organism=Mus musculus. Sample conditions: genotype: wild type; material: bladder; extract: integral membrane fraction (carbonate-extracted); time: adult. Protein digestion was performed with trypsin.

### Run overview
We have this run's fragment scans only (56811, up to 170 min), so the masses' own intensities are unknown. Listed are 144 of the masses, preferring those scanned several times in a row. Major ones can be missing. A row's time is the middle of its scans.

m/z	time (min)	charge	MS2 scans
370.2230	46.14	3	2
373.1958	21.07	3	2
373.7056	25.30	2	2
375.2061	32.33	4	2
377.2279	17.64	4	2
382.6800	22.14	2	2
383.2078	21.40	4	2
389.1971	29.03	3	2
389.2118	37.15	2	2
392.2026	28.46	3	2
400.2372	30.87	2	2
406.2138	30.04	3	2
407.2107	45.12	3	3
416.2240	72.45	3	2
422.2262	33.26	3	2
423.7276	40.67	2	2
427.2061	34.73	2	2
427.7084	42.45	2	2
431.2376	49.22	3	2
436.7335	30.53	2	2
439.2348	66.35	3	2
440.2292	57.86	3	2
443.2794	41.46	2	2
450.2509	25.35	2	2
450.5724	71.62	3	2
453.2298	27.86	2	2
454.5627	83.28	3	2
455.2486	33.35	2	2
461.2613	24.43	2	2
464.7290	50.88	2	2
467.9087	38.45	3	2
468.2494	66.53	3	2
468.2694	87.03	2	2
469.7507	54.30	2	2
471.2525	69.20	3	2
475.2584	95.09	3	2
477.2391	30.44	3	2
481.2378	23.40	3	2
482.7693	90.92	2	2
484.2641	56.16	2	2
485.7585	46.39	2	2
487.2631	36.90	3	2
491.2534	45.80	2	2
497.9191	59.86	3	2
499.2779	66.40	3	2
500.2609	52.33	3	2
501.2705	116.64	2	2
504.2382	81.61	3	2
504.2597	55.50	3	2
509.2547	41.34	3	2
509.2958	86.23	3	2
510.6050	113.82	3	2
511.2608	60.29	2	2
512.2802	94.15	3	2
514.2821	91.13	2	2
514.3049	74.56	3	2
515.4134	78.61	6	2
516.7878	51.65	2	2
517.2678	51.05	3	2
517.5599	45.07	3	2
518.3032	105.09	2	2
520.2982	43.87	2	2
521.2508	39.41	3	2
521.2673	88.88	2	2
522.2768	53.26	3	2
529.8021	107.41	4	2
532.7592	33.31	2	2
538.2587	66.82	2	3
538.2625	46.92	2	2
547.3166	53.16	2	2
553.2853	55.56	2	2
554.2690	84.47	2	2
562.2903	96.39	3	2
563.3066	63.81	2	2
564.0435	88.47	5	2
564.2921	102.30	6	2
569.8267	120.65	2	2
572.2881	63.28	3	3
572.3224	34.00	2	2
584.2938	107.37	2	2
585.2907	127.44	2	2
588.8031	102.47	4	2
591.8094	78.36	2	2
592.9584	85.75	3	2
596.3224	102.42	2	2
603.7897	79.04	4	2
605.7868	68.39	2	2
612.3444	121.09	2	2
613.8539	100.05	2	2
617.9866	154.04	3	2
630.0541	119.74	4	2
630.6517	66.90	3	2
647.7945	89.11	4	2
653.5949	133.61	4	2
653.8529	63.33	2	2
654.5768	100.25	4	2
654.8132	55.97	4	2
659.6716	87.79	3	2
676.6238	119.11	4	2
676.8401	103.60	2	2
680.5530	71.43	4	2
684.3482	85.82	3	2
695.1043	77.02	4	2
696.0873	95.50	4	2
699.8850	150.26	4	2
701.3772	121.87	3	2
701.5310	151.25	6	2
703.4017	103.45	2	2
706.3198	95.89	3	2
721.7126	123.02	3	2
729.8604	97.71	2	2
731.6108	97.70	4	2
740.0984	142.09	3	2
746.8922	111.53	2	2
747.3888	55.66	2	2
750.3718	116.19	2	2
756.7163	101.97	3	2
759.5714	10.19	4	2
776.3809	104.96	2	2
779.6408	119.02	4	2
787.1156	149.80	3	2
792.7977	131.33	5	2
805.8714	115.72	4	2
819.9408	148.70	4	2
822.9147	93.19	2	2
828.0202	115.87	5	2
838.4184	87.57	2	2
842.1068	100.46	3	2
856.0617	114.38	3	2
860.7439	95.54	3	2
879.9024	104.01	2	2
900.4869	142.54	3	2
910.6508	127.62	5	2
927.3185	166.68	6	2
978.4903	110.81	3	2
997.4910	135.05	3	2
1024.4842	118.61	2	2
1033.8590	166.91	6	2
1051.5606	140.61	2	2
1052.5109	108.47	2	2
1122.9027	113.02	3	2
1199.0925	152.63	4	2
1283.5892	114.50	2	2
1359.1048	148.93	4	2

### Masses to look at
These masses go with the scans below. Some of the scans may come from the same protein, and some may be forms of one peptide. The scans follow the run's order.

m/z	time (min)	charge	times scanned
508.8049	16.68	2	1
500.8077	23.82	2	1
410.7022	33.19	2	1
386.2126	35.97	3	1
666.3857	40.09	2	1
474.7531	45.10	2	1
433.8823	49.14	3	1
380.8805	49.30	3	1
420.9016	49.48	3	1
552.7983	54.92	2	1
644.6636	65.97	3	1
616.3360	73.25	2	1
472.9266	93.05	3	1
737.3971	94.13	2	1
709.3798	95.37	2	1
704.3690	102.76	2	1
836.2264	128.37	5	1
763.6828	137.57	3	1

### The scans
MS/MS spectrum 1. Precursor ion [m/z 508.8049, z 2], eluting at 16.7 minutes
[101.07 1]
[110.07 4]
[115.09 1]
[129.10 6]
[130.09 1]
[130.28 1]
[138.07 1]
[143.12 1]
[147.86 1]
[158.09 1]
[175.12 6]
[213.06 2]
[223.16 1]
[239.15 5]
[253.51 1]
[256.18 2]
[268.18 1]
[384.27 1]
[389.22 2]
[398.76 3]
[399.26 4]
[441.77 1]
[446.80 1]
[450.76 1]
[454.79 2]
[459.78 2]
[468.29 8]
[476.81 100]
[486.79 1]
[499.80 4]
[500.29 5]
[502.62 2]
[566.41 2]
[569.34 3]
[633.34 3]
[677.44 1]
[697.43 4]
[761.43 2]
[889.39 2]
Likeliest peptide: VRKPLM[+15.9949]TR, fairly high
Source protein: Flavin-containing monooxygenase 5 (Fmo5, P97872)
What each peak is:
[101.07 1] unknown
[110.07 4] unknown
[115.09 1] unknown
[129.10 6] unknown
[130.09 1] unknown
[130.28 1] unknown
[138.07 1] unknown
[143.12 1] unknown
[147.86 1] unknown
[158.09 1] y1-NH3
[175.12 6] y1
[213.06 2] unknown
[223.16 1] unknown
[239.15 5] b2-NH3
[253.51 1] unknown
[256.18 2] b2
[268.18 1] unknown
[384.27 1] b3
[389.22 2] unknown
[398.76 3] unknown
[399.26 4] unknown
[441.77 1] unknown
[446.80 1] unknown
[450.76 1] y7-NH3++
[454.79 2] unknown
[459.78 2] unknown
[468.29 8] unknown
[476.81 100] parent-CH4SO++
[486.79 1] unknown
[499.80 4] parent-H2O++
[500.29 5] parent-NH3++
[502.62 2] unknown
[566.41 2] unknown
[569.34 3] y5-CH4SO
[633.34 3] y5
[677.44 1] b6-CH4SO
[697.43 4] y6-CH4SO
[761.43 2] y6
[889.39 2] unknown

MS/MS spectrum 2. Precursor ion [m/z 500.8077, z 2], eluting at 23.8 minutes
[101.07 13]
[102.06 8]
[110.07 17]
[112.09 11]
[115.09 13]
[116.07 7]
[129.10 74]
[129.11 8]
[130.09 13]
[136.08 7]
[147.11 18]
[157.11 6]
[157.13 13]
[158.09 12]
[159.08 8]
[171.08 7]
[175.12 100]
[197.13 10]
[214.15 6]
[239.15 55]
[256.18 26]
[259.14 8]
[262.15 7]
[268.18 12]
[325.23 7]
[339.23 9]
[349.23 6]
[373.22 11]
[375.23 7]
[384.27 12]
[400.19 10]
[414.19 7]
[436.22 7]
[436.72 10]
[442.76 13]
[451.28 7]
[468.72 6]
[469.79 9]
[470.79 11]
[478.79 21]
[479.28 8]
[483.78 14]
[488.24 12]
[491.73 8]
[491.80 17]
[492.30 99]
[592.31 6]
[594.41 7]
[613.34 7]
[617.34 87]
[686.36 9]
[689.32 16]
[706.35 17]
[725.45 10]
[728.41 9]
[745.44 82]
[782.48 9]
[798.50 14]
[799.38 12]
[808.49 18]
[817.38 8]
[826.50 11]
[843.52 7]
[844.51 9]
Against scan 1, the neutral mass is about 15.99 Da lighter. Shared peaks include that scan's b2, b3 and y1. Shifted by that mass: that scan's y5 to 617.34, y6 to 745.44.
Likeliest peptide: VRKPLMTR, high
Source protein: Flavin-containing monooxygenase 5 (Fmo5, P97872)
What each peak is:
[101.07 13] unknown
[102.06 8] unknown
[110.07 17] unknown
[112.09 11] R-NH3 immonium
[115.09 13] unknown
[116.07 7] unknown
[129.10 74] unknown
[129.11 8] R immonium
[130.09 13] unknown
[136.08 7] unknown
[147.11 18] unknown
[157.11 6] y1-H2O
[157.13 13] unknown
[158.09 12] y1-NH3
[159.08 8] unknown
[171.08 7] unknown
[175.12 100] y1
[197.13 10] unknown
[214.15 6] unknown
[239.15 55] b2-NH3
[256.18 26] b2
[259.14 8] y2-NH3
[262.15 7] unknown
[268.18 12] unknown
[325.23 7] unknown
[339.23 9] unknown
[349.23 6] unknown
[373.22 11] y6++
[375.23 7] unknown
[384.27 12] b3
[400.19 10] unknown
[414.19 7] unknown
[436.22 7] unknown
[436.72 10] unknown
[442.76 13] y7-NH3++
[451.28 7] y7++
[468.72 6] unknown
[469.79 9] unknown
[470.79 11] unknown
[478.79 21] unknown
[479.28 8] unknown
[483.78 14] unknown
[488.24 12] unknown
[491.73 8] unknown
[491.80 17] parent-H2O++
[492.30 99] parent-NH3++
[592.31 6] unknown
[594.41 7] b5
[613.34 7] unknown
[617.34 87] y5
[686.36 9] unknown
[689.32 16] unknown
[706.35 17] unknown
[725.45 10] b6
[728.41 9] y6-NH3
[745.44 82] y6
[782.48 9] unknown
[798.50 14] a7
[799.38 12] unknown
[808.49 18] b7-H2O
[817.38 8] unknown
[826.50 11] b7
[843.52 7] unknown
[844.51 9] unknown

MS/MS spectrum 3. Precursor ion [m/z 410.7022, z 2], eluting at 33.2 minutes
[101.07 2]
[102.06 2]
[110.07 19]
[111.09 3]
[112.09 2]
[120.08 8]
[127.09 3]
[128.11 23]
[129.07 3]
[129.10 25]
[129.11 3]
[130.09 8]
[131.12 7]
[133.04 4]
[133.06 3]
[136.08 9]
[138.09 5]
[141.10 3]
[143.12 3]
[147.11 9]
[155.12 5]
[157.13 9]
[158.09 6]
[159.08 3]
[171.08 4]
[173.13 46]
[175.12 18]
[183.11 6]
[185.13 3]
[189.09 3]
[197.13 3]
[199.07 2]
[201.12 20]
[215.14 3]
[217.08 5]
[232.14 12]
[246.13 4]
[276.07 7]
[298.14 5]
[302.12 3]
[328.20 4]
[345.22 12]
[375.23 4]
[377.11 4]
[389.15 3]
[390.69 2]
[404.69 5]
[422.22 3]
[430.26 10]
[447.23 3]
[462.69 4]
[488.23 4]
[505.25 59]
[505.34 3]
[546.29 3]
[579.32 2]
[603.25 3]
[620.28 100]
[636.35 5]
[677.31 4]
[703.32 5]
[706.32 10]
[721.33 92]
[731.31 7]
Likeliest peptide: VTDC[+57.0215]LGR, high
Source protein: Phospholipid scramblase 4 (Plscr4, P58196)
What each peak is:
[101.07 2] unknown
[102.06 2] unknown
[110.07 19] unknown
[111.09 3] unknown
[112.09 2] R-NH3 immonium
[120.08 8] unknown
[127.09 3] unknown
[128.11 23] unknown
[129.07 3] unknown
[129.10 25] unknown
[129.11 3] R immonium
[130.09 8] unknown
[131.12 7] unknown
[133.04 4] C(cam) immonium
[133.06 3] unknown
[136.08 9] unknown
[138.09 5] unknown
[141.10 3] unknown
[143.12 3] unknown
[147.11 9] unknown
[155.12 5] unknown
[157.13 9] unknown
[158.09 6] y1-NH3
[159.08 3] unknown
[171.08 4] unknown
[173.13 46] a2
[175.12 18] y1
[183.11 6] b2-H2O
[185.13 3] unknown
[189.09 3] int(TD-CO)
[197.13 3] unknown
[199.07 2] int(TD-H2O)
[201.12 20] b2
[215.14 3] unknown
[217.08 5] int(TD)
[232.14 12] y2
[246.13 4] unknown
[276.07 7] int(DC[+57.0215])
[298.14 5] b3-H2O
[302.12 3] unknown
[328.20 4] y3-NH3
[345.22 12] y3
[375.23 4] unknown
[377.11 4] int(TDC[+57.0215])
[389.15 3] int(DC[+57.0215]L)
[390.69 2] unknown
[404.69 5] unknown
[422.22 3] unknown
[430.26 10] unknown
[447.23 3] unknown
[462.69 4] unknown
[488.23 4] y4-NH3
[505.25 59] y4
[505.34 3] unknown
[546.29 3] unknown
[579.32 2] unknown
[603.25 3] y5-NH3
[620.28 100] y5
[636.35 5] unknown
[677.31 4] unknown
[703.32 5] y6-H2O
[706.32 10] unknown
[721.33 92] y6
[731.31 7] unknown

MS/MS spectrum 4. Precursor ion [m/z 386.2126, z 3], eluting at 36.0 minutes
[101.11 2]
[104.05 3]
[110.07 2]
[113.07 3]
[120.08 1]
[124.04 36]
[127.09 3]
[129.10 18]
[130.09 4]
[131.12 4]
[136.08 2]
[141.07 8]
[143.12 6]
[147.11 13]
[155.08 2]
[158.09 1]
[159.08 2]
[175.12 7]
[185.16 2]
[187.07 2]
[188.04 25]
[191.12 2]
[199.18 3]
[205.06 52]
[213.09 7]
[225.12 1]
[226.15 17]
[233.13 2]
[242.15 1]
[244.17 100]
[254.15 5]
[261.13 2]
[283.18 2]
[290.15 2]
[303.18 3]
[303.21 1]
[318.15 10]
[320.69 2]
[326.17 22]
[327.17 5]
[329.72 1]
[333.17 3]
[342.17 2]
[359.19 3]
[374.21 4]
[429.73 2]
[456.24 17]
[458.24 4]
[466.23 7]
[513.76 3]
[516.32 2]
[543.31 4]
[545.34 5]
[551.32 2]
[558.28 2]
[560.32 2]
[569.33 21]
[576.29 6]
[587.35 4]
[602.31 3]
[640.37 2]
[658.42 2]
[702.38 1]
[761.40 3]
Likeliest peptide: LQGPGKW[+15.9949]AGAR, low
Source protein: Flavin-containing monooxygenase 5 (Fmo5, P97872), if the peptide is right
What each peak is:
[101.11 2] K immonium
[104.05 3] unknown
[110.07 2] unknown
[113.07 3] unknown
[120.08 1] unknown
[124.04 36] unknown
[127.09 3] unknown
[129.10 18] unknown
[130.09 4] unknown
[131.12 4] unknown
[136.08 2] unknown
[141.07 8] unknown
[143.12 6] unknown
[147.11 13] unknown
[155.08 2] unknown
[158.09 1] y1-NH3
[159.08 2] unknown
[175.12 7] y1
[185.16 2] unknown
[187.07 2] unknown
[188.04 25] unknown
[191.12 2] unknown
[199.18 3] unknown
[205.06 52] unknown
[213.09 7] unknown
[225.12 1] b2-NH3
[226.15 17] unknown
[233.13 2] unknown
[242.15 1] b2
[244.17 100] unknown
[254.15 5] unknown
[261.13 2] unknown
[283.18 2] unknown
[290.15 2] unknown
[303.18 3] y3
[303.21 1] unknown
[318.15 10] unknown
[320.69 2] unknown
[326.17 22] unknown
[327.17 5] unknown
[329.72 1] unknown
[333.17 3] unknown
[342.17 2] unknown
[359.19 3] unknown
[374.21 4] y4
[429.73 2] y8++
[456.24 17] b9++
[458.24 4] y9++
[466.23 7] unknown
[513.76 3] y10-NH3++
[516.32 2] unknown
[543.31 4] unknown
[545.34 5] unknown
[551.32 2] unknown
[558.28 2] unknown
[560.32 2] unknown
[569.33 21] unknown
[576.29 6] y5
[587.35 4] unknown
[602.31 3] unknown
[640.37 2] unknown
[658.42 2] unknown
[702.38 1] unknown
[761.40 3] y7

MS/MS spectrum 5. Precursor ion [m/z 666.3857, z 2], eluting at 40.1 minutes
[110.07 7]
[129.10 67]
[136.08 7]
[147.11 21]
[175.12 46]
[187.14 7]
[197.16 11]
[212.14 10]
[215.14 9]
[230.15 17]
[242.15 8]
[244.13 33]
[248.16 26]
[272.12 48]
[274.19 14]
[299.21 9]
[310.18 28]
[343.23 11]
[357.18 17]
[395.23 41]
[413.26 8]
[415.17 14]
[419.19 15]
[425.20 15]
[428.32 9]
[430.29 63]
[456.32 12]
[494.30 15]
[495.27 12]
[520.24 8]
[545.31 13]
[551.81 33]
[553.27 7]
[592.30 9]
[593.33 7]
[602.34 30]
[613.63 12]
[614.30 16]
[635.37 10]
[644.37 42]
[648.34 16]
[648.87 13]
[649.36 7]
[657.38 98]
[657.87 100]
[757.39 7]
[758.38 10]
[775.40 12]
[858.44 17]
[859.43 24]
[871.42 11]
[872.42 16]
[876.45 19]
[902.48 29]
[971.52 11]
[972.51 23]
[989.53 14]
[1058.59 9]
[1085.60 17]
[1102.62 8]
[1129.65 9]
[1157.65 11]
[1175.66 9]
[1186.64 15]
Likeliest peptide: KTILTTEDRVR, high
Source protein: Flavin-containing monooxygenase 5 (Fmo5, P97872)
What each peak is:
[110.07 7] unknown
[129.10 67] unknown
[136.08 7] unknown
[147.11 21] unknown
[175.12 46] y1
[187.14 7] int(TI-CO)
[197.16 11] unknown
[212.14 10] b2-H2O
[215.14 9] int(TI)
[230.15 17] b2
[242.15 8] unknown
[244.13 33] unknown
[248.16 26] unknown
[272.12 48] unknown
[274.19 14] y2
[299.21 9] unknown
[310.18 28] unknown
[343.23 11] b3
[357.18 17] unknown
[395.23 41] unknown
[413.26 8] y3-NH3
[415.17 14] unknown
[419.19 15] unknown
[425.20 15] unknown
[428.32 9] a4
[430.29 63] y3
[456.32 12] b4
[494.30 15] unknown
[495.27 12] y8++
[520.24 8] unknown
[545.31 13] y4
[551.81 33] y9++
[553.27 7] unknown
[592.30 9] unknown
[593.33 7] y10-H2O++
[602.34 30] y10++
[613.63 12] unknown
[614.30 16] unknown
[635.37 10] unknown
[644.37 42] unknown
[648.34 16] unknown
[648.87 13] unknown
[649.36 7] unknown
[657.38 98] parent-H2O++
[657.87 100] parent-NH3++
[757.39 7] y6-H2O
[758.38 10] y6-NH3
[775.40 12] y6
[858.44 17] y7-H2O
[859.43 24] y7-NH3
[871.42 11] unknown
[872.42 16] unknown
[876.45 19] y7
[902.48 29] b8
[971.52 11] y8-H2O
[972.51 23] y8-NH3
[989.53 14] y8
[1058.59 9] unknown
[1085.60 17] y9-NH3
[1102.62 8] y9
[1129.65 9] a10
[1157.65 11] b10
[1175.66 9] unknown
[1186.64 15] y10-NH3

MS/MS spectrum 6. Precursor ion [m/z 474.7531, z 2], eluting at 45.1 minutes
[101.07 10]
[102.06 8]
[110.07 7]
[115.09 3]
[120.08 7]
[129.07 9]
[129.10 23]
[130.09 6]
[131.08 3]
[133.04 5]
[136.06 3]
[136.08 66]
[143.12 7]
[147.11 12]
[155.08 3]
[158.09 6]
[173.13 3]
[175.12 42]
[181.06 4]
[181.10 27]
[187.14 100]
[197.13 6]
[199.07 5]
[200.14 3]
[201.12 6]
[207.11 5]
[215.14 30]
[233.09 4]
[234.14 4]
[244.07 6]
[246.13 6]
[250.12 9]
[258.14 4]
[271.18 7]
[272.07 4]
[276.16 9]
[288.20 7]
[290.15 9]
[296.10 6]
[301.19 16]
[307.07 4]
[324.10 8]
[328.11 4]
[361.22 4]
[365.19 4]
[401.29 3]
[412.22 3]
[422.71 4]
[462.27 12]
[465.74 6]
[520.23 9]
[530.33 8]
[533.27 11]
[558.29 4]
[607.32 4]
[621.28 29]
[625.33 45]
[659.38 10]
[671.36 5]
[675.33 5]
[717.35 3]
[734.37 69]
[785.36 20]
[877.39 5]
Likeliest peptide: TILTTEDR, high
Source protein: Flavin-containing monooxygenase 5 (Fmo5, P97872)
What each peak is:
[101.07 10] unknown
[102.06 8] E immonium
[110.07 7] unknown
[115.09 3] unknown
[120.08 7] unknown
[129.07 9] unknown
[129.10 23] unknown
[130.09 6] unknown
[131.08 3] unknown
[133.04 5] unknown
[136.06 3] unknown
[136.08 66] unknown
[143.12 7] unknown
[147.11 12] unknown
[155.08 3] unknown
[158.09 6] y1-NH3
[173.13 3] unknown
[175.12 42] y1
[181.06 4] unknown
[181.10 27] unknown
[187.14 100] a2
[197.13 6] b2-H2O
[199.07 5] unknown
[200.14 3] unknown
[201.12 6] unknown
[207.11 5] unknown
[215.14 30] b2
[233.09 4] unknown
[234.14 4] unknown
[244.07 6] unknown
[246.13 6] unknown
[250.12 9] unknown
[258.14 4] unknown
[271.18 7] unknown
[272.07 4] unknown
[276.16 9] unknown
[288.20 7] unknown
[290.15 9] y2
[296.10 6] unknown
[301.19 16] unknown
[307.07 4] unknown
[324.10 8] unknown
[328.11 4] unknown
[361.22 4] unknown
[365.19 4] unknown
[401.29 3] unknown
[412.22 3] unknown
[422.71 4] unknown
[462.27 12] unknown
[465.74 6] unknown
[520.23 9] y4
[530.33 8] b5
[533.27 11] unknown
[558.29 4] unknown
[607.32 4] unknown
[621.28 29] y5
[625.33 45] unknown
[659.38 10] unknown
[671.36 5] unknown
[675.33 5] unknown
[717.35 3] y6-NH3
[734.37 69] y6
[785.36 20] unknown
[877.39 5] unknown
Likely also present: YC[+57.0215]YTVSR (2+), giving 324.10: b2, 361.22: y3, 462.27: y4, 625.33: y5, 785.36: y6

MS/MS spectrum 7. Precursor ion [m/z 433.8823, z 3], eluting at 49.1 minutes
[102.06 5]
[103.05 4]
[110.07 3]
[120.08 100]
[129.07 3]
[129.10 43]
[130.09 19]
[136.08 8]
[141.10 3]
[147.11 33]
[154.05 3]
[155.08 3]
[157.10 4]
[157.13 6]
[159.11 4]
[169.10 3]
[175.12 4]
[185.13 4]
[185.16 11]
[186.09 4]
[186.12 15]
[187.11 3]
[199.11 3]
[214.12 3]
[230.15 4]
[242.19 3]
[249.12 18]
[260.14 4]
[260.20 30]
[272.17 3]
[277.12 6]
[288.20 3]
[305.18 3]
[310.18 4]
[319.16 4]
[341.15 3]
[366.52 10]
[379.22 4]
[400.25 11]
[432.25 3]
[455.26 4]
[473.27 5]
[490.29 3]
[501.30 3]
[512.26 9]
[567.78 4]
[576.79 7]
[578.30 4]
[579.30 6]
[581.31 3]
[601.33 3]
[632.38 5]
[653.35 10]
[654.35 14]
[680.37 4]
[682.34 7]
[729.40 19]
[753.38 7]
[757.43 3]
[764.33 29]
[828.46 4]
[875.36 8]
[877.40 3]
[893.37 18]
Likeliest peptide: FETNNRYDIK, fairly high
Source protein: Phospholipid scramblase 4 (Plscr4, P58196)
What each peak is:
[102.06 5] E immonium
[103.05 4] unknown
[110.07 3] unknown
[120.08 100] F immonium
[129.07 3] unknown
[129.10 43] y1-H2O
[130.09 19] y1-NH3
[136.08 8] Y immonium
[141.10 3] unknown
[147.11 33] y1
[154.05 3] unknown
[155.08 3] unknown
[157.10 4] unknown
[157.13 6] unknown
[159.11 4] unknown
[169.10 3] unknown
[175.12 4] unknown
[185.13 4] unknown
[185.16 11] unknown
[186.09 4] unknown
[186.12 15] unknown
[187.11 3] unknown
[199.11 3] unknown
[214.12 3] unknown
[230.15 4] unknown
[242.19 3] y2-H2O
[249.12 18] a2
[260.14 4] unknown
[260.20 30] y2
[272.17 3] unknown
[277.12 6] b2
[288.20 3] unknown
[305.18 3] unknown
[310.18 4] unknown
[319.16 4] unknown
[341.15 3] unknown
[366.52 10] unknown
[379.22 4] unknown
[400.25 11] unknown
[432.25 3] unknown
[455.26 4] unknown
[473.27 5] unknown
[490.29 3] unknown
[501.30 3] unknown
[512.26 9] y8++
[567.78 4] y9-H2O++
[576.79 7] y9++
[578.30 4] unknown
[579.30 6] unknown
[581.31 3] unknown
[601.33 3] unknown
[632.38 5] unknown
[653.35 10] unknown
[654.35 14] unknown
[680.37 4] unknown
[682.34 7] unknown
[729.40 19] unknown
[753.38 7] unknown
[757.43 3] unknown
[764.33 29] unknown
[828.46 4] unknown
[875.36 8] unknown
[877.40 3] unknown
[893.37 18] unknown

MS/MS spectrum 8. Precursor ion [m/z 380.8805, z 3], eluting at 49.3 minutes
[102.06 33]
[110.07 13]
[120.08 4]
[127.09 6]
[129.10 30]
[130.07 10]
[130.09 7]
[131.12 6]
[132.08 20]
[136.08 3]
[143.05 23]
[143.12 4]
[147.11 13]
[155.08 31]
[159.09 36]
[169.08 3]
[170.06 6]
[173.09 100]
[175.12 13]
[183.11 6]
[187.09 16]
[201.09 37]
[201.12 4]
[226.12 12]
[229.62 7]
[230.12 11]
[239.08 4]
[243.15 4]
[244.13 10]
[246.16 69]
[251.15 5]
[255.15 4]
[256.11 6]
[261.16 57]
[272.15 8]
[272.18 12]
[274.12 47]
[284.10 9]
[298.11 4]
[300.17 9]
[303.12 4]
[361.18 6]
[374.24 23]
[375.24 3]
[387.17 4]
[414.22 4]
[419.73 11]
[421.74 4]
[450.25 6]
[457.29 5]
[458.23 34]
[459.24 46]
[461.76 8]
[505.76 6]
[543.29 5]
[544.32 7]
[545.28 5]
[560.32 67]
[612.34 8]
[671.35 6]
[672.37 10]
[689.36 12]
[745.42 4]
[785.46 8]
Likeliest peptide: LQGPGKWAGAR, fairly high
Source protein: Flavin-containing monooxygenase 5 (Fmo5, P97872)
What each peak is:
[102.06 33] unknown
[110.07 13] unknown
[120.08 4] unknown
[127.09 6] unknown
[129.10 30] unknown
[130.07 10] unknown
[130.09 7] unknown
[131.12 6] unknown
[132.08 20] unknown
[136.08 3] unknown
[143.05 23] unknown
[143.12 4] unknown
[147.11 13] unknown
[155.08 31] unknown
[159.09 36] W immonium
[169.08 3] unknown
[170.06 6] unknown
[173.09 100] unknown
[175.12 13] y1
[183.11 6] unknown
[187.09 16] unknown
[201.09 37] unknown
[201.12 4] unknown
[226.12 12] unknown
[229.62 7] unknown
[230.12 11] unknown
[239.08 4] unknown
[243.15 4] unknown
[244.13 10] unknown
[246.16 69] y2
[251.15 5] unknown
[255.15 4] unknown
[256.11 6] unknown
[261.16 57] unknown
[272.15 8] unknown
[272.18 12] unknown
[274.12 47] unknown
[284.10 9] unknown
[298.11 4] unknown
[300.17 9] unknown
[303.12 4] unknown
[361.18 6] unknown
[374.24 23] unknown
[375.24 3] unknown
[387.17 4] unknown
[414.22 4] unknown
[419.73 11] unknown
[421.74 4] y8++
[450.25 6] y9++
[457.29 5] unknown
[458.23 34] unknown
[459.24 46] unknown
[461.76 8] unknown
[505.76 6] y10-NH3++
[543.29 5] unknown
[544.32 7] unknown
[545.28 5] unknown
[560.32 67] unknown
[612.34 8] unknown
[671.35 6] unknown
[672.37 10] unknown
[689.36 12] unknown
[745.42 4] y7
[785.46 8] unknown

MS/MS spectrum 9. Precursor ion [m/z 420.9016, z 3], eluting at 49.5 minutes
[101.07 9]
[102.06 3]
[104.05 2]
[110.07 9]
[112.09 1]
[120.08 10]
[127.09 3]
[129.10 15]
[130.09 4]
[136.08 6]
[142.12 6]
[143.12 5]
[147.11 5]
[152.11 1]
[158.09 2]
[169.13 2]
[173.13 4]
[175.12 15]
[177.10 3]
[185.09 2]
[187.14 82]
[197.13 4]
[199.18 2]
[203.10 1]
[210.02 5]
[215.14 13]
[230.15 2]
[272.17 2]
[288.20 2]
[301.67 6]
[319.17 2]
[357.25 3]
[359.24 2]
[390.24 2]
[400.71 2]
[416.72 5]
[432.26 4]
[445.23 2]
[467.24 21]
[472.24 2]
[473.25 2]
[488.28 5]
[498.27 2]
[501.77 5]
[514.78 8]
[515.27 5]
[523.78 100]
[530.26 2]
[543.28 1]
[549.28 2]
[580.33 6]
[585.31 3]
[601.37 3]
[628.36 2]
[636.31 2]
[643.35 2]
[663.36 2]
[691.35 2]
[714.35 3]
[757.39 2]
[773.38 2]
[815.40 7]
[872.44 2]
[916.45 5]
Likeliest peptide: TILTTED[+57.0215]RVR, medium
Source protein: Flavin-containing monooxygenase 5 (Fmo5, P97872), if the peptide is right
What each peak is:
[101.07 9] unknown
[102.06 3] E immonium
[104.05 2] unknown
[110.07 9] unknown
[112.09 1] R-NH3 immonium
[120.08 10] unknown
[127.09 3] unknown
[129.10 15] unknown
[130.09 4] unknown
[136.08 6] unknown
[142.12 6] unknown
[143.12 5] unknown
[147.11 5] unknown
[152.11 1] unknown
[158.09 2] y1-NH3
[169.13 2] unknown
[173.13 4] unknown
[175.12 15] y1
[177.10 3] unknown
[185.09 2] int(TT-H2O)
[187.14 82] a2
[197.13 4] b2-H2O
[199.18 2] unknown
[203.10 1] int(TT)
[210.02 5] unknown
[215.14 13] b2
[230.15 2] unknown
[272.17 2] unknown
[288.20 2] unknown
[301.67 6] y4++
[319.17 2] unknown
[357.25 3] unknown
[359.24 2] unknown
[390.24 2] unknown
[400.71 2] unknown
[416.72 5] y6++
[432.26 4] unknown
[445.23 2] int(LTTE)
[467.24 21] y7++
[472.24 2] unknown
[473.25 2] unknown
[488.28 5] unknown
[498.27 2] unknown
[501.77 5] unknown
[514.78 8] y8-H2O++
[515.27 5] y8-NH3++
[523.78 100] y8++
[530.26 2] unknown
[543.28 1] unknown
[549.28 2] unknown
[580.33 6] y9++
[585.31 3] y4-NH3
[601.37 3] unknown
[628.36 2] unknown
[636.31 2] unknown
[643.35 2] unknown
[663.36 2] unknown
[691.35 2] unknown
[714.35 3] y5-NH3
[757.39 2] unknown
[773.38 2] unknown
[815.40 7] y6-NH3
[872.44 2] unknown
[916.45 5] y7-NH3

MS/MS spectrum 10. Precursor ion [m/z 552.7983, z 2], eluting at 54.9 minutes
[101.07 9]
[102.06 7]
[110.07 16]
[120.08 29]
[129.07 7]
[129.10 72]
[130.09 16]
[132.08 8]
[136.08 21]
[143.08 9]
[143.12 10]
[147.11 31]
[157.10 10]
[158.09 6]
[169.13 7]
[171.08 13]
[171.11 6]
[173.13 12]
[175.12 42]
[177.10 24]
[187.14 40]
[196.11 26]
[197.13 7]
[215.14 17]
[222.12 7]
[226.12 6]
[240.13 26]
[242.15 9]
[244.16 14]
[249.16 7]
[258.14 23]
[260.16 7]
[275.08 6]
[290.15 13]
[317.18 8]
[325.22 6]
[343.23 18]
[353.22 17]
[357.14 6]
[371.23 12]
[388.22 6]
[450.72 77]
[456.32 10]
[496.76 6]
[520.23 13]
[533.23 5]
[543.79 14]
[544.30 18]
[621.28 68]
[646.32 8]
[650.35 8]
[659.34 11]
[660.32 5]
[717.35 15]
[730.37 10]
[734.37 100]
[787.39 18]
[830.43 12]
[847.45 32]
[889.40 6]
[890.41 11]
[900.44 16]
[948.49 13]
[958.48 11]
Against scan 6, the neutral mass is about 156.09 Da heavier. The peaks in common include that scan's y1, y2, y4, y5 and y6. Shifted by that mass: scan 6's b2 to 371.23 (b3 here).
Likeliest peptide: [+27.9949]-KTILTTEDR, low; else K[+27.9949]TILTTEDR, very low; else KT[+27.9949]ILTTEDR, very low
Source protein: Flavin-containing monooxygenase 5 (Fmo5, P97872)
What each peak is for the first candidate:
[101.07 9] unknown
[102.06 7] E immonium
[110.07 16] unknown
[120.08 29] unknown
[129.07 7] unknown
[129.10 72] a1
[130.09 16] unknown
[132.08 8] unknown
[136.08 21] unknown
[143.08 9] unknown
[143.12 10] unknown
[147.11 31] unknown
[157.10 10] b1
[158.09 6] y1-NH3
[169.13 7] unknown
[171.08 13] unknown
[171.11 6] unknown
[173.13 12] unknown
[175.12 42] y1
[177.10 24] unknown
[187.14 40] int(TI-CO)
[196.11 26] unknown
[197.13 7] int(TI-H2O)
[215.14 17] int(TI)
[222.12 7] unknown
[226.12 6] unknown
[240.13 26] b2-H2O
[242.15 9] unknown
[244.16 14] unknown
[249.16 7] unknown
[258.14 23] b2
[260.16 7] unknown
[275.08 6] unknown
[290.15 13] y2
[317.18 8] unknown
[325.22 6] unknown
[343.23 18] a3
[353.22 17] b3-H2O
[357.14 6] unknown
[371.23 12] b3
[388.22 6] unknown
[450.72 77] unknown
[456.32 10] unknown
[496.76 6] unknown
[520.23 13] y4
[533.23 5] unknown
[543.79 14] parent-H2O++
[544.30 18] parent-H2O++ isotope
[621.28 68] y5
[646.32 8] unknown
[650.35 8] unknown
[659.34 11] unknown
[660.32 5] unknown
[717.35 15] y6-NH3
[730.37 10] unknown
[734.37 100] y6
[787.39 18] unknown
[830.43 12] y7-NH3
[847.45 32] y7
[889.40 6] unknown
[890.41 11] unknown
[900.44 16] unknown
[948.49 13] y8
[958.48 11] unknown

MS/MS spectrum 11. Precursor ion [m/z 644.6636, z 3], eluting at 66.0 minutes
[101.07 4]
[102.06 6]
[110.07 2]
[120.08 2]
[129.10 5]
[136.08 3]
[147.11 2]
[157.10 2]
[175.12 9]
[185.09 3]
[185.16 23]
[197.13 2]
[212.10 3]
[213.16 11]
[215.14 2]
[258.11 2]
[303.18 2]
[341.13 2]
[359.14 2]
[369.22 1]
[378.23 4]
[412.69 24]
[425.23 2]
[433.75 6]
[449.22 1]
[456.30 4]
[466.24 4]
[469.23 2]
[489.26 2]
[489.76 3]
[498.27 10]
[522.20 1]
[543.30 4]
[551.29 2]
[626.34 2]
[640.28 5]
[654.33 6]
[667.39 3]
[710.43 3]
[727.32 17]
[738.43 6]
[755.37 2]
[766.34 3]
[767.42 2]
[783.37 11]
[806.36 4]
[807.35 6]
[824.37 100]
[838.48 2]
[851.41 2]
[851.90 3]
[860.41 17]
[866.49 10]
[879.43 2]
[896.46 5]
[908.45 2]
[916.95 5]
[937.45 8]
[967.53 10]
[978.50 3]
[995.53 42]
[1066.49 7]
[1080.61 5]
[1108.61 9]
Likeliest peptide: unknown

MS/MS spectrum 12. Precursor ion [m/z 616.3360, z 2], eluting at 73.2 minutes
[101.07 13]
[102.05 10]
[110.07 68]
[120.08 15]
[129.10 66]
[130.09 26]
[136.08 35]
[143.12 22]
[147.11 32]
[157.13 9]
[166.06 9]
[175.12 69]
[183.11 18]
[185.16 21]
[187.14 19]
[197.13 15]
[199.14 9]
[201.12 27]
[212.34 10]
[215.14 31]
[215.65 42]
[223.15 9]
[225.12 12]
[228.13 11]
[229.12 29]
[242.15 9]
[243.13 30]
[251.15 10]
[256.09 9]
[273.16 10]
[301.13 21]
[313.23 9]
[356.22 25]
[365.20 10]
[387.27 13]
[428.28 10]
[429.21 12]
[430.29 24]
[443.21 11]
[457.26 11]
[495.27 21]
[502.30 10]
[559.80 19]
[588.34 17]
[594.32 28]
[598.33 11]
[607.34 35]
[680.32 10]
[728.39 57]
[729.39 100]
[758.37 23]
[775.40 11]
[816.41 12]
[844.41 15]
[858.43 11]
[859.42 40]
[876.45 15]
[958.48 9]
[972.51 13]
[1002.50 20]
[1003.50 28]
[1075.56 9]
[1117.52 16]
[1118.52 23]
Relative to scan 5, this peptide measures about 100.10 Da lighter. Recurring here: that scan's y1, y3, y6, y7 and y8++. Shifted by that mass: that scan's b3 to 243.13 (b2 here), b4 to 356.22 (b3 here).
Likeliest peptide: [+27.9949]-TILTTEDRVR, medium; else T[+27.9949]ILTTEDRVR, very low
Source protein: Flavin-containing monooxygenase 5 (Fmo5, P97872)
What each peak is for the first candidate:
[101.07 13] unknown
[102.05 10] a1
[110.07 68] unknown
[120.08 15] unknown
[129.10 66] unknown
[130.09 26] unknown
[136.08 35] unknown
[143.12 22] unknown
[147.11 32] unknown
[157.13 9] unknown
[166.06 9] unknown
[175.12 69] y1
[183.11 18] unknown
[185.16 21] unknown
[187.14 19] unknown
[197.13 15] unknown
[199.14 9] unknown
[201.12 27] unknown
[212.34 10] unknown
[215.14 31] a2
[215.65 42] unknown
[223.15 9] unknown
[225.12 12] b2-H2O
[228.13 11] unknown
[229.12 29] unknown
[242.15 9] unknown
[243.13 30] b2
[251.15 10] unknown
[256.09 9] unknown
[273.16 10] unknown
[301.13 21] unknown
[313.23 9] unknown
[356.22 25] b3
[365.20 10] unknown
[387.27 13] unknown
[428.28 10] unknown
[429.21 12] unknown
[430.29 24] y3
[443.21 11] unknown
[457.26 11] b4
[495.27 21] y8++
[502.30 10] unknown
[559.80 19] unknown
[588.34 17] unknown
[594.32 28] unknown
[598.33 11] unknown
[607.34 35] parent-H2O++
[680.32 10] unknown
[728.39 57] unknown
[729.39 100] unknown
[758.37 23] y6-NH3
[775.40 11] y6
[816.41 12] unknown
[844.41 15] unknown
[858.43 11] y7-H2O
[859.42 40] y7-NH3
[876.45 15] y7
[958.48 9] b8
[972.51 13] y8-NH3
[1002.50 20] unknown
[1003.50 28] unknown
[1075.56 9] unknown
[1117.52 16] unknown
[1118.52 23] unknown

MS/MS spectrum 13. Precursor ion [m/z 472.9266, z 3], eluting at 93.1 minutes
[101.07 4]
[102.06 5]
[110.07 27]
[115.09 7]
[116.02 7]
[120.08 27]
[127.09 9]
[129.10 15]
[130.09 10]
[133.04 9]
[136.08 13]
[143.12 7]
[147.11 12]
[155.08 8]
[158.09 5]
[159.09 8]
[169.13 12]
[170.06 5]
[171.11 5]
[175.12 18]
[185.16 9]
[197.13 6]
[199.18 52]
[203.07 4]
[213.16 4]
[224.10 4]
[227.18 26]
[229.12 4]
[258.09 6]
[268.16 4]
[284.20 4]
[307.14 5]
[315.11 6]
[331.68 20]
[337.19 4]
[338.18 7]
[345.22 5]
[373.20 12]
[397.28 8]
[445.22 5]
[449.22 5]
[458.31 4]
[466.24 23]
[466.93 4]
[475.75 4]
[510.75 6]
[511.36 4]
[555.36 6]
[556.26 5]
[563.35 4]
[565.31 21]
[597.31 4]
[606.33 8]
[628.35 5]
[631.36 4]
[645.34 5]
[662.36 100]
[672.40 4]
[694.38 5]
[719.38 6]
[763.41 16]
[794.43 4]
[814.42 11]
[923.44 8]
Likeliest peptide: LLLGPC[+57.0215]TPVQYR, high
Source protein: Flavin-containing monooxygenase 5 (Fmo5, P97872)
What each peak is:
[101.07 4] Q immonium
[102.06 5] unknown
[110.07 27] unknown
[115.09 7] unknown
[116.02 7] unknown
[120.08 27] unknown
[127.09 9] int(GP-CO)
[129.10 15] unknown
[130.09 10] unknown
[133.04 9] C(cam) immonium
[136.08 13] Y immonium
[143.12 7] int(LG-CO)
[147.11 12] unknown
[155.08 8] int(GP)
[158.09 5] y1-NH3
[159.09 8] unknown
[169.13 12] int(PV-CO)
[170.06 5] unknown
[171.11 5] int(LG)
[175.12 18] y1
[185.16 9] unknown
[197.13 6] int(PV)
[199.18 52] a2
[203.07 4] unknown
[213.16 4] unknown
[224.10 4] unknown
[227.18 26] b2
[229.12 4] unknown
[258.09 6] int(PC[+57.0215])
[268.16 4] int(LGP)
[284.20 4] int(LLG)
[307.14 5] unknown
[315.11 6] int(GPC[+57.0215])
[331.68 20] y5++
[337.19 4] unknown
[338.18 7] y2
[345.22 5] unknown
[373.20 12] y6-H2O++
[397.28 8] b4
[445.22 5] unknown
[449.22 5] unknown
[458.31 4] unknown
[466.24 23] y3
[466.93 4] parent-H2O+++
[475.75 4] unknown
[510.75 6] y8++
[511.36 4] unknown
[555.36 6] unknown
[556.26 5] unknown
[563.35 4] unknown
[565.31 21] y4
[597.31 4] unknown
[606.33 8] unknown
[628.35 5] unknown
[631.36 4] unknown
[645.34 5] y5-NH3
[662.36 100] y5
[672.40 4] unknown
[694.38 5] unknown
[719.38 6] unknown
[763.41 16] y6
[794.43 4] unknown
[814.42 11] unknown
[923.44 8] y7

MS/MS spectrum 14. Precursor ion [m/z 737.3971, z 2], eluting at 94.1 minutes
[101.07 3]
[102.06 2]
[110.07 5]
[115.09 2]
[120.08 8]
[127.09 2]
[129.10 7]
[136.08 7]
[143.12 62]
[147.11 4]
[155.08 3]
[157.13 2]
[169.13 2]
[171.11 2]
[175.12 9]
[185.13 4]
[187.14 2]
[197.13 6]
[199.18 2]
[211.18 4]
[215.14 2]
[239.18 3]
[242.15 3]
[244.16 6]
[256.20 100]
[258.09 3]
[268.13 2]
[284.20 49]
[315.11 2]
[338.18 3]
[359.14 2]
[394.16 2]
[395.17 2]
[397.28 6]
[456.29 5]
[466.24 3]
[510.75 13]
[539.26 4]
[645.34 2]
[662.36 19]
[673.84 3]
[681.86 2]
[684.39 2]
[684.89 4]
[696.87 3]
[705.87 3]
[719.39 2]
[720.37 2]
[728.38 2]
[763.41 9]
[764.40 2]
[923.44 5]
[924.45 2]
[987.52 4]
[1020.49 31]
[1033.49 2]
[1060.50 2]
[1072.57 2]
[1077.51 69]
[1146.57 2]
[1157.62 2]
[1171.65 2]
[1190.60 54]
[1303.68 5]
Against scan 13, this peptide measures about 57.02 Da heavier. The peaks in common include that scan's y1, y2, y3, y5, y6, y7 and y8++. Shifted by that mass: that scan's b2 to 284.20.
Likeliest peptide: [+57.0215]-LLLGPC[+57.0215]TPVQYR, fairly high
Source protein: Flavin-containing monooxygenase 5 (Fmo5, P97872)
What each peak is:
[101.07 3] Q immonium
[102.06 2] unknown
[110.07 5] unknown
[115.09 2] unknown
[120.08 8] unknown
[127.09 2] int(GP-CO)
[129.10 7] unknown
[136.08 7] Y immonium
[143.12 62] a1
[147.11 4] unknown
[155.08 3] int(GP)
[157.13 2] unknown
[169.13 2] int(PV-CO)
[171.11 2] b1
[175.12 9] y1
[185.13 4] unknown
[187.14 2] unknown
[197.13 6] int(PV)
[199.18 2] unknown
[211.18 4] unknown
[215.14 2] unknown
[239.18 3] unknown
[242.15 3] unknown
[244.16 6] unknown
[256.20 100] a2
[258.09 3] int(PC[+57.0215])
[268.13 2] unknown
[284.20 49] b2
[315.11 2] int(GPC[+57.0215])
[338.18 3] y2
[359.14 2] int(PC[+57.0215]T)
[394.16 2] unknown
[395.17 2] unknown
[397.28 6] b3
[456.29 5] unknown
[466.24 3] y3
[510.75 13] y8++
[539.26 4] y9++
[645.34 2] y5-NH3
[662.36 19] y5
[673.84 3] unknown
[681.86 2] unknown
[684.39 2] unknown
[684.89 4] unknown
[696.87 3] unknown
[705.87 3] unknown
[719.39 2] unknown
[720.37 2] unknown
[728.38 2] unknown
[763.41 9] y6
[764.40 2] unknown
[923.44 5] y7
[924.45 2] unknown
[987.52 4] unknown
[1020.49 31] y8
[1033.49 2] unknown
[1060.50 2] unknown
[1072.57 2] unknown
[1077.51 69] y9
[1146.57 2] unknown
[1157.62 2] unknown
[1171.65 2] unknown
[1190.60 54] y10
[1303.68 5] y11

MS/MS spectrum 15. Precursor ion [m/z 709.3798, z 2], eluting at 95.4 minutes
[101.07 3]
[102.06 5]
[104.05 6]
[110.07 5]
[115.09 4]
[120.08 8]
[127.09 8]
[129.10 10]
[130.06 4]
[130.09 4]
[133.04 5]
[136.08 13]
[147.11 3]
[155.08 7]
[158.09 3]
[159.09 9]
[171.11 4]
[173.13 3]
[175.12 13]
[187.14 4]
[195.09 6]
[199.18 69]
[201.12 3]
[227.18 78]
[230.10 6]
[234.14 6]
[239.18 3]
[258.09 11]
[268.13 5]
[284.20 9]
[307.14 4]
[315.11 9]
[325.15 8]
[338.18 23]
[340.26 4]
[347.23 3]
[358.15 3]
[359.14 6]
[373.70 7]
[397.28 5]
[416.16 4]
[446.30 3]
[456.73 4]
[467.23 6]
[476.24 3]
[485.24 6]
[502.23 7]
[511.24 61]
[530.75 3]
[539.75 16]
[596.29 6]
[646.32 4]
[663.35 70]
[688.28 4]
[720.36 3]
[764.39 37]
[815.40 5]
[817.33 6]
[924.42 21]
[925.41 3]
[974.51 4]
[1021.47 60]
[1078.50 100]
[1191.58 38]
Against scan 13, the neutral mass is about 0.99 Da heavier. The peaks in common include scan 13's b2, b4, y1 and y2. Moved by the same mass, divided by the ion's charge: scan 13's y3 to 467.23, y5 to 663.35, y6 to 764.39, y7 to 924.42, y8++ to 511.24.
Likeliest peptide: LLLGPC[+57.0215]TPVQ[+0.9840]YR, high
Source protein: Flavin-containing monooxygenase 5 (Fmo5, P97872)
What each peak is:
[101.07 3] unknown
[102.06 5] unknown
[104.05 6] unknown
[110.07 5] unknown
[115.09 4] unknown
[120.08 8] unknown
[127.09 8] int(GP-CO)
[129.10 10] unknown
[130.06 4] unknown
[130.09 4] unknown
[133.04 5] C(cam) immonium
[136.08 13] Y immonium
[147.11 3] unknown
[155.08 7] int(GP)
[158.09 3] y1-NH3
[159.09 9] unknown
[171.11 4] int(LG)
[173.13 3] unknown
[175.12 13] y1
[187.14 4] unknown
[195.09 6] unknown
[199.18 69] a2
[201.12 3] unknown
[227.18 78] b2
[230.10 6] int(PC[+57.0215]-CO)
[234.14 6] unknown
[239.18 3] unknown
[258.09 11] int(PC[+57.0215])
[268.13 5] unknown
[284.20 9] int(LLG)
[307.14 4] unknown
[315.11 9] int(GPC[+57.0215])
[325.15 8] unknown
[338.18 23] y2
[340.26 4] b3
[347.23 3] unknown
[358.15 3] unknown
[359.14 6] int(PC[+57.0215]T)
[373.70 7] y6-H2O++
[397.28 5] b4
[416.16 4] int(GPC[+57.0215]T)
[446.30 3] unknown
[456.73 4] unknown
[467.23 6] y3
[476.24 3] unknown
[485.24 6] unknown
[502.23 7] y8-H2O++
[511.24 61] y8++
[530.75 3] y9-H2O++
[539.75 16] y9++
[596.29 6] y10++
[646.32 4] y5-NH3
[663.35 70] y5
[688.28 4] unknown
[720.36 3] unknown
[764.39 37] y6
[815.40 5] unknown
[817.33 6] unknown
[924.42 21] y7
[925.41 3] unknown
[974.51 4] unknown
[1021.47 60] y8
[1078.50 100] y9
[1191.58 38] y10

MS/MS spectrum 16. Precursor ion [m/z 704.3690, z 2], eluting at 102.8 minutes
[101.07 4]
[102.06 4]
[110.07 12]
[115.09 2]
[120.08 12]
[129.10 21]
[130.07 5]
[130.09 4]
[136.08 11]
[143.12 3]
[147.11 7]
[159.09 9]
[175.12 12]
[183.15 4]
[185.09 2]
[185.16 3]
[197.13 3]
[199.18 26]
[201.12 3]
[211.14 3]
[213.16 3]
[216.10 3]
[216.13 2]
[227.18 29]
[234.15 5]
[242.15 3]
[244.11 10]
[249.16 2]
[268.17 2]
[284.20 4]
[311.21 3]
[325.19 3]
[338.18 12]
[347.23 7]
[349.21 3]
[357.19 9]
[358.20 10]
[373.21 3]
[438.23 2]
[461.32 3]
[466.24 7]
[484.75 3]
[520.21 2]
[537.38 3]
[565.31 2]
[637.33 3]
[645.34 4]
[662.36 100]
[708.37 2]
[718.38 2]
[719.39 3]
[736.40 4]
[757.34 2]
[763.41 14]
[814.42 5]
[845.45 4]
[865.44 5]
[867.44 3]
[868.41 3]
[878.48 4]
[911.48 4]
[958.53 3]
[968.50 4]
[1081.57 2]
Compared with scan 13, the neutral mass is about 9.03 Da lighter. The peaks in common include that scan's b2, y1, y2, y3, y4, y5 and y6.
Likeliest peptide: LLLGPC[+47.9847]TPVQYR, fairly high
Source protein: Flavin-containing monooxygenase 5 (Fmo5, P97872)
What each peak is:
[101.07 4] Q immonium
[102.06 4] unknown
[110.07 12] unknown
[115.09 2] unknown
[120.08 12] unknown
[129.10 21] unknown
[130.07 5] unknown
[130.09 4] unknown
[136.08 11] Y immonium
[143.12 3] unknown
[147.11 7] unknown
[159.09 9] unknown
[175.12 12] y1
[183.15 4] unknown
[185.09 2] unknown
[185.16 3] unknown
[197.13 3] int(PV)
[199.18 26] a2
[201.12 3] unknown
[211.14 3] unknown
[213.16 3] unknown
[216.10 3] unknown
[216.13 2] unknown
[227.18 29] b2
[234.15 5] unknown
[242.15 3] unknown
[244.11 10] unknown
[249.16 2] unknown
[268.17 2] int(LGP)
[284.20 4] int(LLG)
[311.21 3] unknown
[325.19 3] int(PVQ)
[338.18 12] y2
[347.23 7] unknown
[349.21 3] unknown
[357.19 9] unknown
[358.20 10] unknown
[373.21 3] y6-H2O++
[438.23 2] unknown
[461.32 3] unknown
[466.24 7] y3
[484.75 3] unknown
[520.21 2] unknown
[537.38 3] unknown
[565.31 2] y4
[637.33 3] unknown
[645.34 4] unknown
[662.36 100] y5
[708.37 2] unknown
[718.38 2] unknown
[719.39 3] unknown
[736.40 4] unknown
[757.34 2] unknown
[763.41 14] y6
[814.42 5] unknown
[845.45 4] unknown
[865.44 5] unknown
[867.44 3] unknown
[868.41 3] unknown
[878.48 4] unknown
[911.48 4] unknown
[958.53 3] unknown
[968.50 4] unknown
[1081.57 2] unknown

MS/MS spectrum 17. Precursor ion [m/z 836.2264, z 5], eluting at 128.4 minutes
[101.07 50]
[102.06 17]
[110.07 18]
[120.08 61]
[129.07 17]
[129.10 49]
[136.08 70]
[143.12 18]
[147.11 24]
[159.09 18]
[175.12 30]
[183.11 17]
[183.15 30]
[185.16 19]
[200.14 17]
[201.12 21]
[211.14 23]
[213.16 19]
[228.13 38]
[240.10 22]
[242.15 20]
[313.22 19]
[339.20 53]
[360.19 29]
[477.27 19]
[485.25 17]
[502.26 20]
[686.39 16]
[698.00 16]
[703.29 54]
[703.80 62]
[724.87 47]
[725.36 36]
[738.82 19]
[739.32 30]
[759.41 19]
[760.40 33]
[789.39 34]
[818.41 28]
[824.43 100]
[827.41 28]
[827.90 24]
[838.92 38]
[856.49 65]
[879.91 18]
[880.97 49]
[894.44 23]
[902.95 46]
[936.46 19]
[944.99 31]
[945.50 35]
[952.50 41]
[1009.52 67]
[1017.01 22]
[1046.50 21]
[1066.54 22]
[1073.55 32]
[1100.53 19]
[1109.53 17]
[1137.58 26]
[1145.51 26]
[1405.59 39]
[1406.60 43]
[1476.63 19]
Likeliest peptide: no peptide assigned

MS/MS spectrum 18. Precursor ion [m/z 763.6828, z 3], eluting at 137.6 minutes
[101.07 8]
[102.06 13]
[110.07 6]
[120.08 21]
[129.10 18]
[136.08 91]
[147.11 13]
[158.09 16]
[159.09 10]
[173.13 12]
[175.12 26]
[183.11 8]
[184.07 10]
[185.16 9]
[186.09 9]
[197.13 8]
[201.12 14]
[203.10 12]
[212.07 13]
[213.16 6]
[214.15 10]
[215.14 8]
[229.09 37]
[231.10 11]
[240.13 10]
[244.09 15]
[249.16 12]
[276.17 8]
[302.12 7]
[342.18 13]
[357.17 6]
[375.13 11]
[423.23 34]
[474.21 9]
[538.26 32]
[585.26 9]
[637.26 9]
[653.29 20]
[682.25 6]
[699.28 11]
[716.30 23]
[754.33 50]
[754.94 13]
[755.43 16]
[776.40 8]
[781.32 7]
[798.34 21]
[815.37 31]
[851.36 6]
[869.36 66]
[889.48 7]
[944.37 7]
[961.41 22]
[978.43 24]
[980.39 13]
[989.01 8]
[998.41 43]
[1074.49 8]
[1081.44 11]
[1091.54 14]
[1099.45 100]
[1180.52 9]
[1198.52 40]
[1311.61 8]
Likeliest peptide: NNIDQMVYIVTEDTDDFTR, high
Source protein: Phospholipid scramblase 4 (Plscr4, P58196)
What each peak is:
[101.07 8] Q immonium
[102.06 13] E immonium
[110.07 6] unknown
[120.08 21] F immonium
[129.10 18] unknown
[136.08 91] Y immonium
[147.11 13] unknown
[158.09 16] y1-NH3
[159.09 10] unknown
[173.13 12] int(VT-CO)
[175.12 26] y1
[183.11 8] int(VT-H2O)
[184.07 10] unknown
[185.16 9] int(IV-CO)
[186.09 9] unknown
[197.13 8] unknown
[201.12 14] int(VT)
[203.10 12] int(TE-CO)
[212.07 13] b2-NH3
[213.16 6] int(IV)
[214.15 10] unknown
[215.14 8] unknown
[229.09 37] b2
[231.10 11] int(TE)
[240.13 10] unknown
[244.09 15] int(DQ)
[249.16 12] unknown
[276.17 8] y2
[302.12 7] unknown
[342.18 13] b3
[357.17 6] unknown
[375.13 11] int(DQM)
[423.23 34] y3
[474.21 9] unknown
[538.26 32] y4
[585.26 9] b5
[637.26 9] unknown
[653.29 20] y5
[682.25 6] unknown
[699.28 11] b6-NH3
[716.30 23] b6
[754.33 50] y6
[754.94 13] unknown
[755.43 16] unknown
[776.40 8] unknown
[781.32 7] unknown
[798.34 21] b7-NH3
[815.37 31] b7
[851.36 6] y7-H2O
[869.36 66] y7
[889.48 7] unknown
[944.37 7] unknown
[961.41 22] b8-NH3
[978.43 24] b8
[980.39 13] y8-H2O
[989.01 8] unknown
[998.41 43] y8
[1074.49 8] b9-NH3
[1081.44 11] y9-H2O
[1091.54 14] unknown
[1099.45 100] y9
[1180.52 9] y10-H2O
[1198.52 40] y10
[1311.61 8] y11

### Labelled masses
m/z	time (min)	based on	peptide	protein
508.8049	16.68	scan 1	VRKPLM[+15.9949]TR	Fmo5
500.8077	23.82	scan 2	VRKPLMTR	Fmo5
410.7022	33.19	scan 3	VTDC[+57.0215]LGR	Plscr4
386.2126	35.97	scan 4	LQGPGKW[+15.9949]AGAR (only a guess)	Fmo5, if the peptide is right
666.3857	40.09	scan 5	KTILTTEDRVR	Fmo5
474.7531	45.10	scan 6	TILTTEDR	Fmo5
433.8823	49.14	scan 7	FETNNRYDIK	Plscr4
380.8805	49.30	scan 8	LQGPGKWAGAR	Fmo5
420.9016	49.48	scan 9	TILTTED[+57.0215]RVR (uncertain)	Fmo5, if the peptide is right
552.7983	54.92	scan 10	[+27.9949]-KTILTTEDR (site uncertain)	Fmo5
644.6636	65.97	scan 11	unlabelled	-
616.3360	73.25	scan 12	[+27.9949]-TILTTEDRVR (site uncertain)	Fmo5
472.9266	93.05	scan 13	LLLGPC[+57.0215]TPVQYR	Fmo5
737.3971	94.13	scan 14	[+57.0215]-LLLGPC[+57.0215]TPVQYR	Fmo5
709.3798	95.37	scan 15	LLLGPC[+57.0215]TPVQ[+0.9840]YR	Fmo5
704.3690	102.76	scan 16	LLLGPC[+47.9847]TPVQYR	Fmo5
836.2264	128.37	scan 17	unlabelled	-
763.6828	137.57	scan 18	NNIDQMVYIVTEDTDDFTR	Plscr4

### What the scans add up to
- Scans 1, 2, 5, 6, 8, 10, 12, 13, 14, 15 and 16: 7 peptides of Flavin-containing monooxygenase 5 (Fmo5, P97872). These scans cover residues 463-502 of its 533 residues. Scans 4 and 9 may belong here too.
- Scans 3, 7 and 18: 3 peptides of Phospholipid scramblase 4 (Plscr4, P58196). These scans cover residues 133-161 and 174-180 of its 326 residues.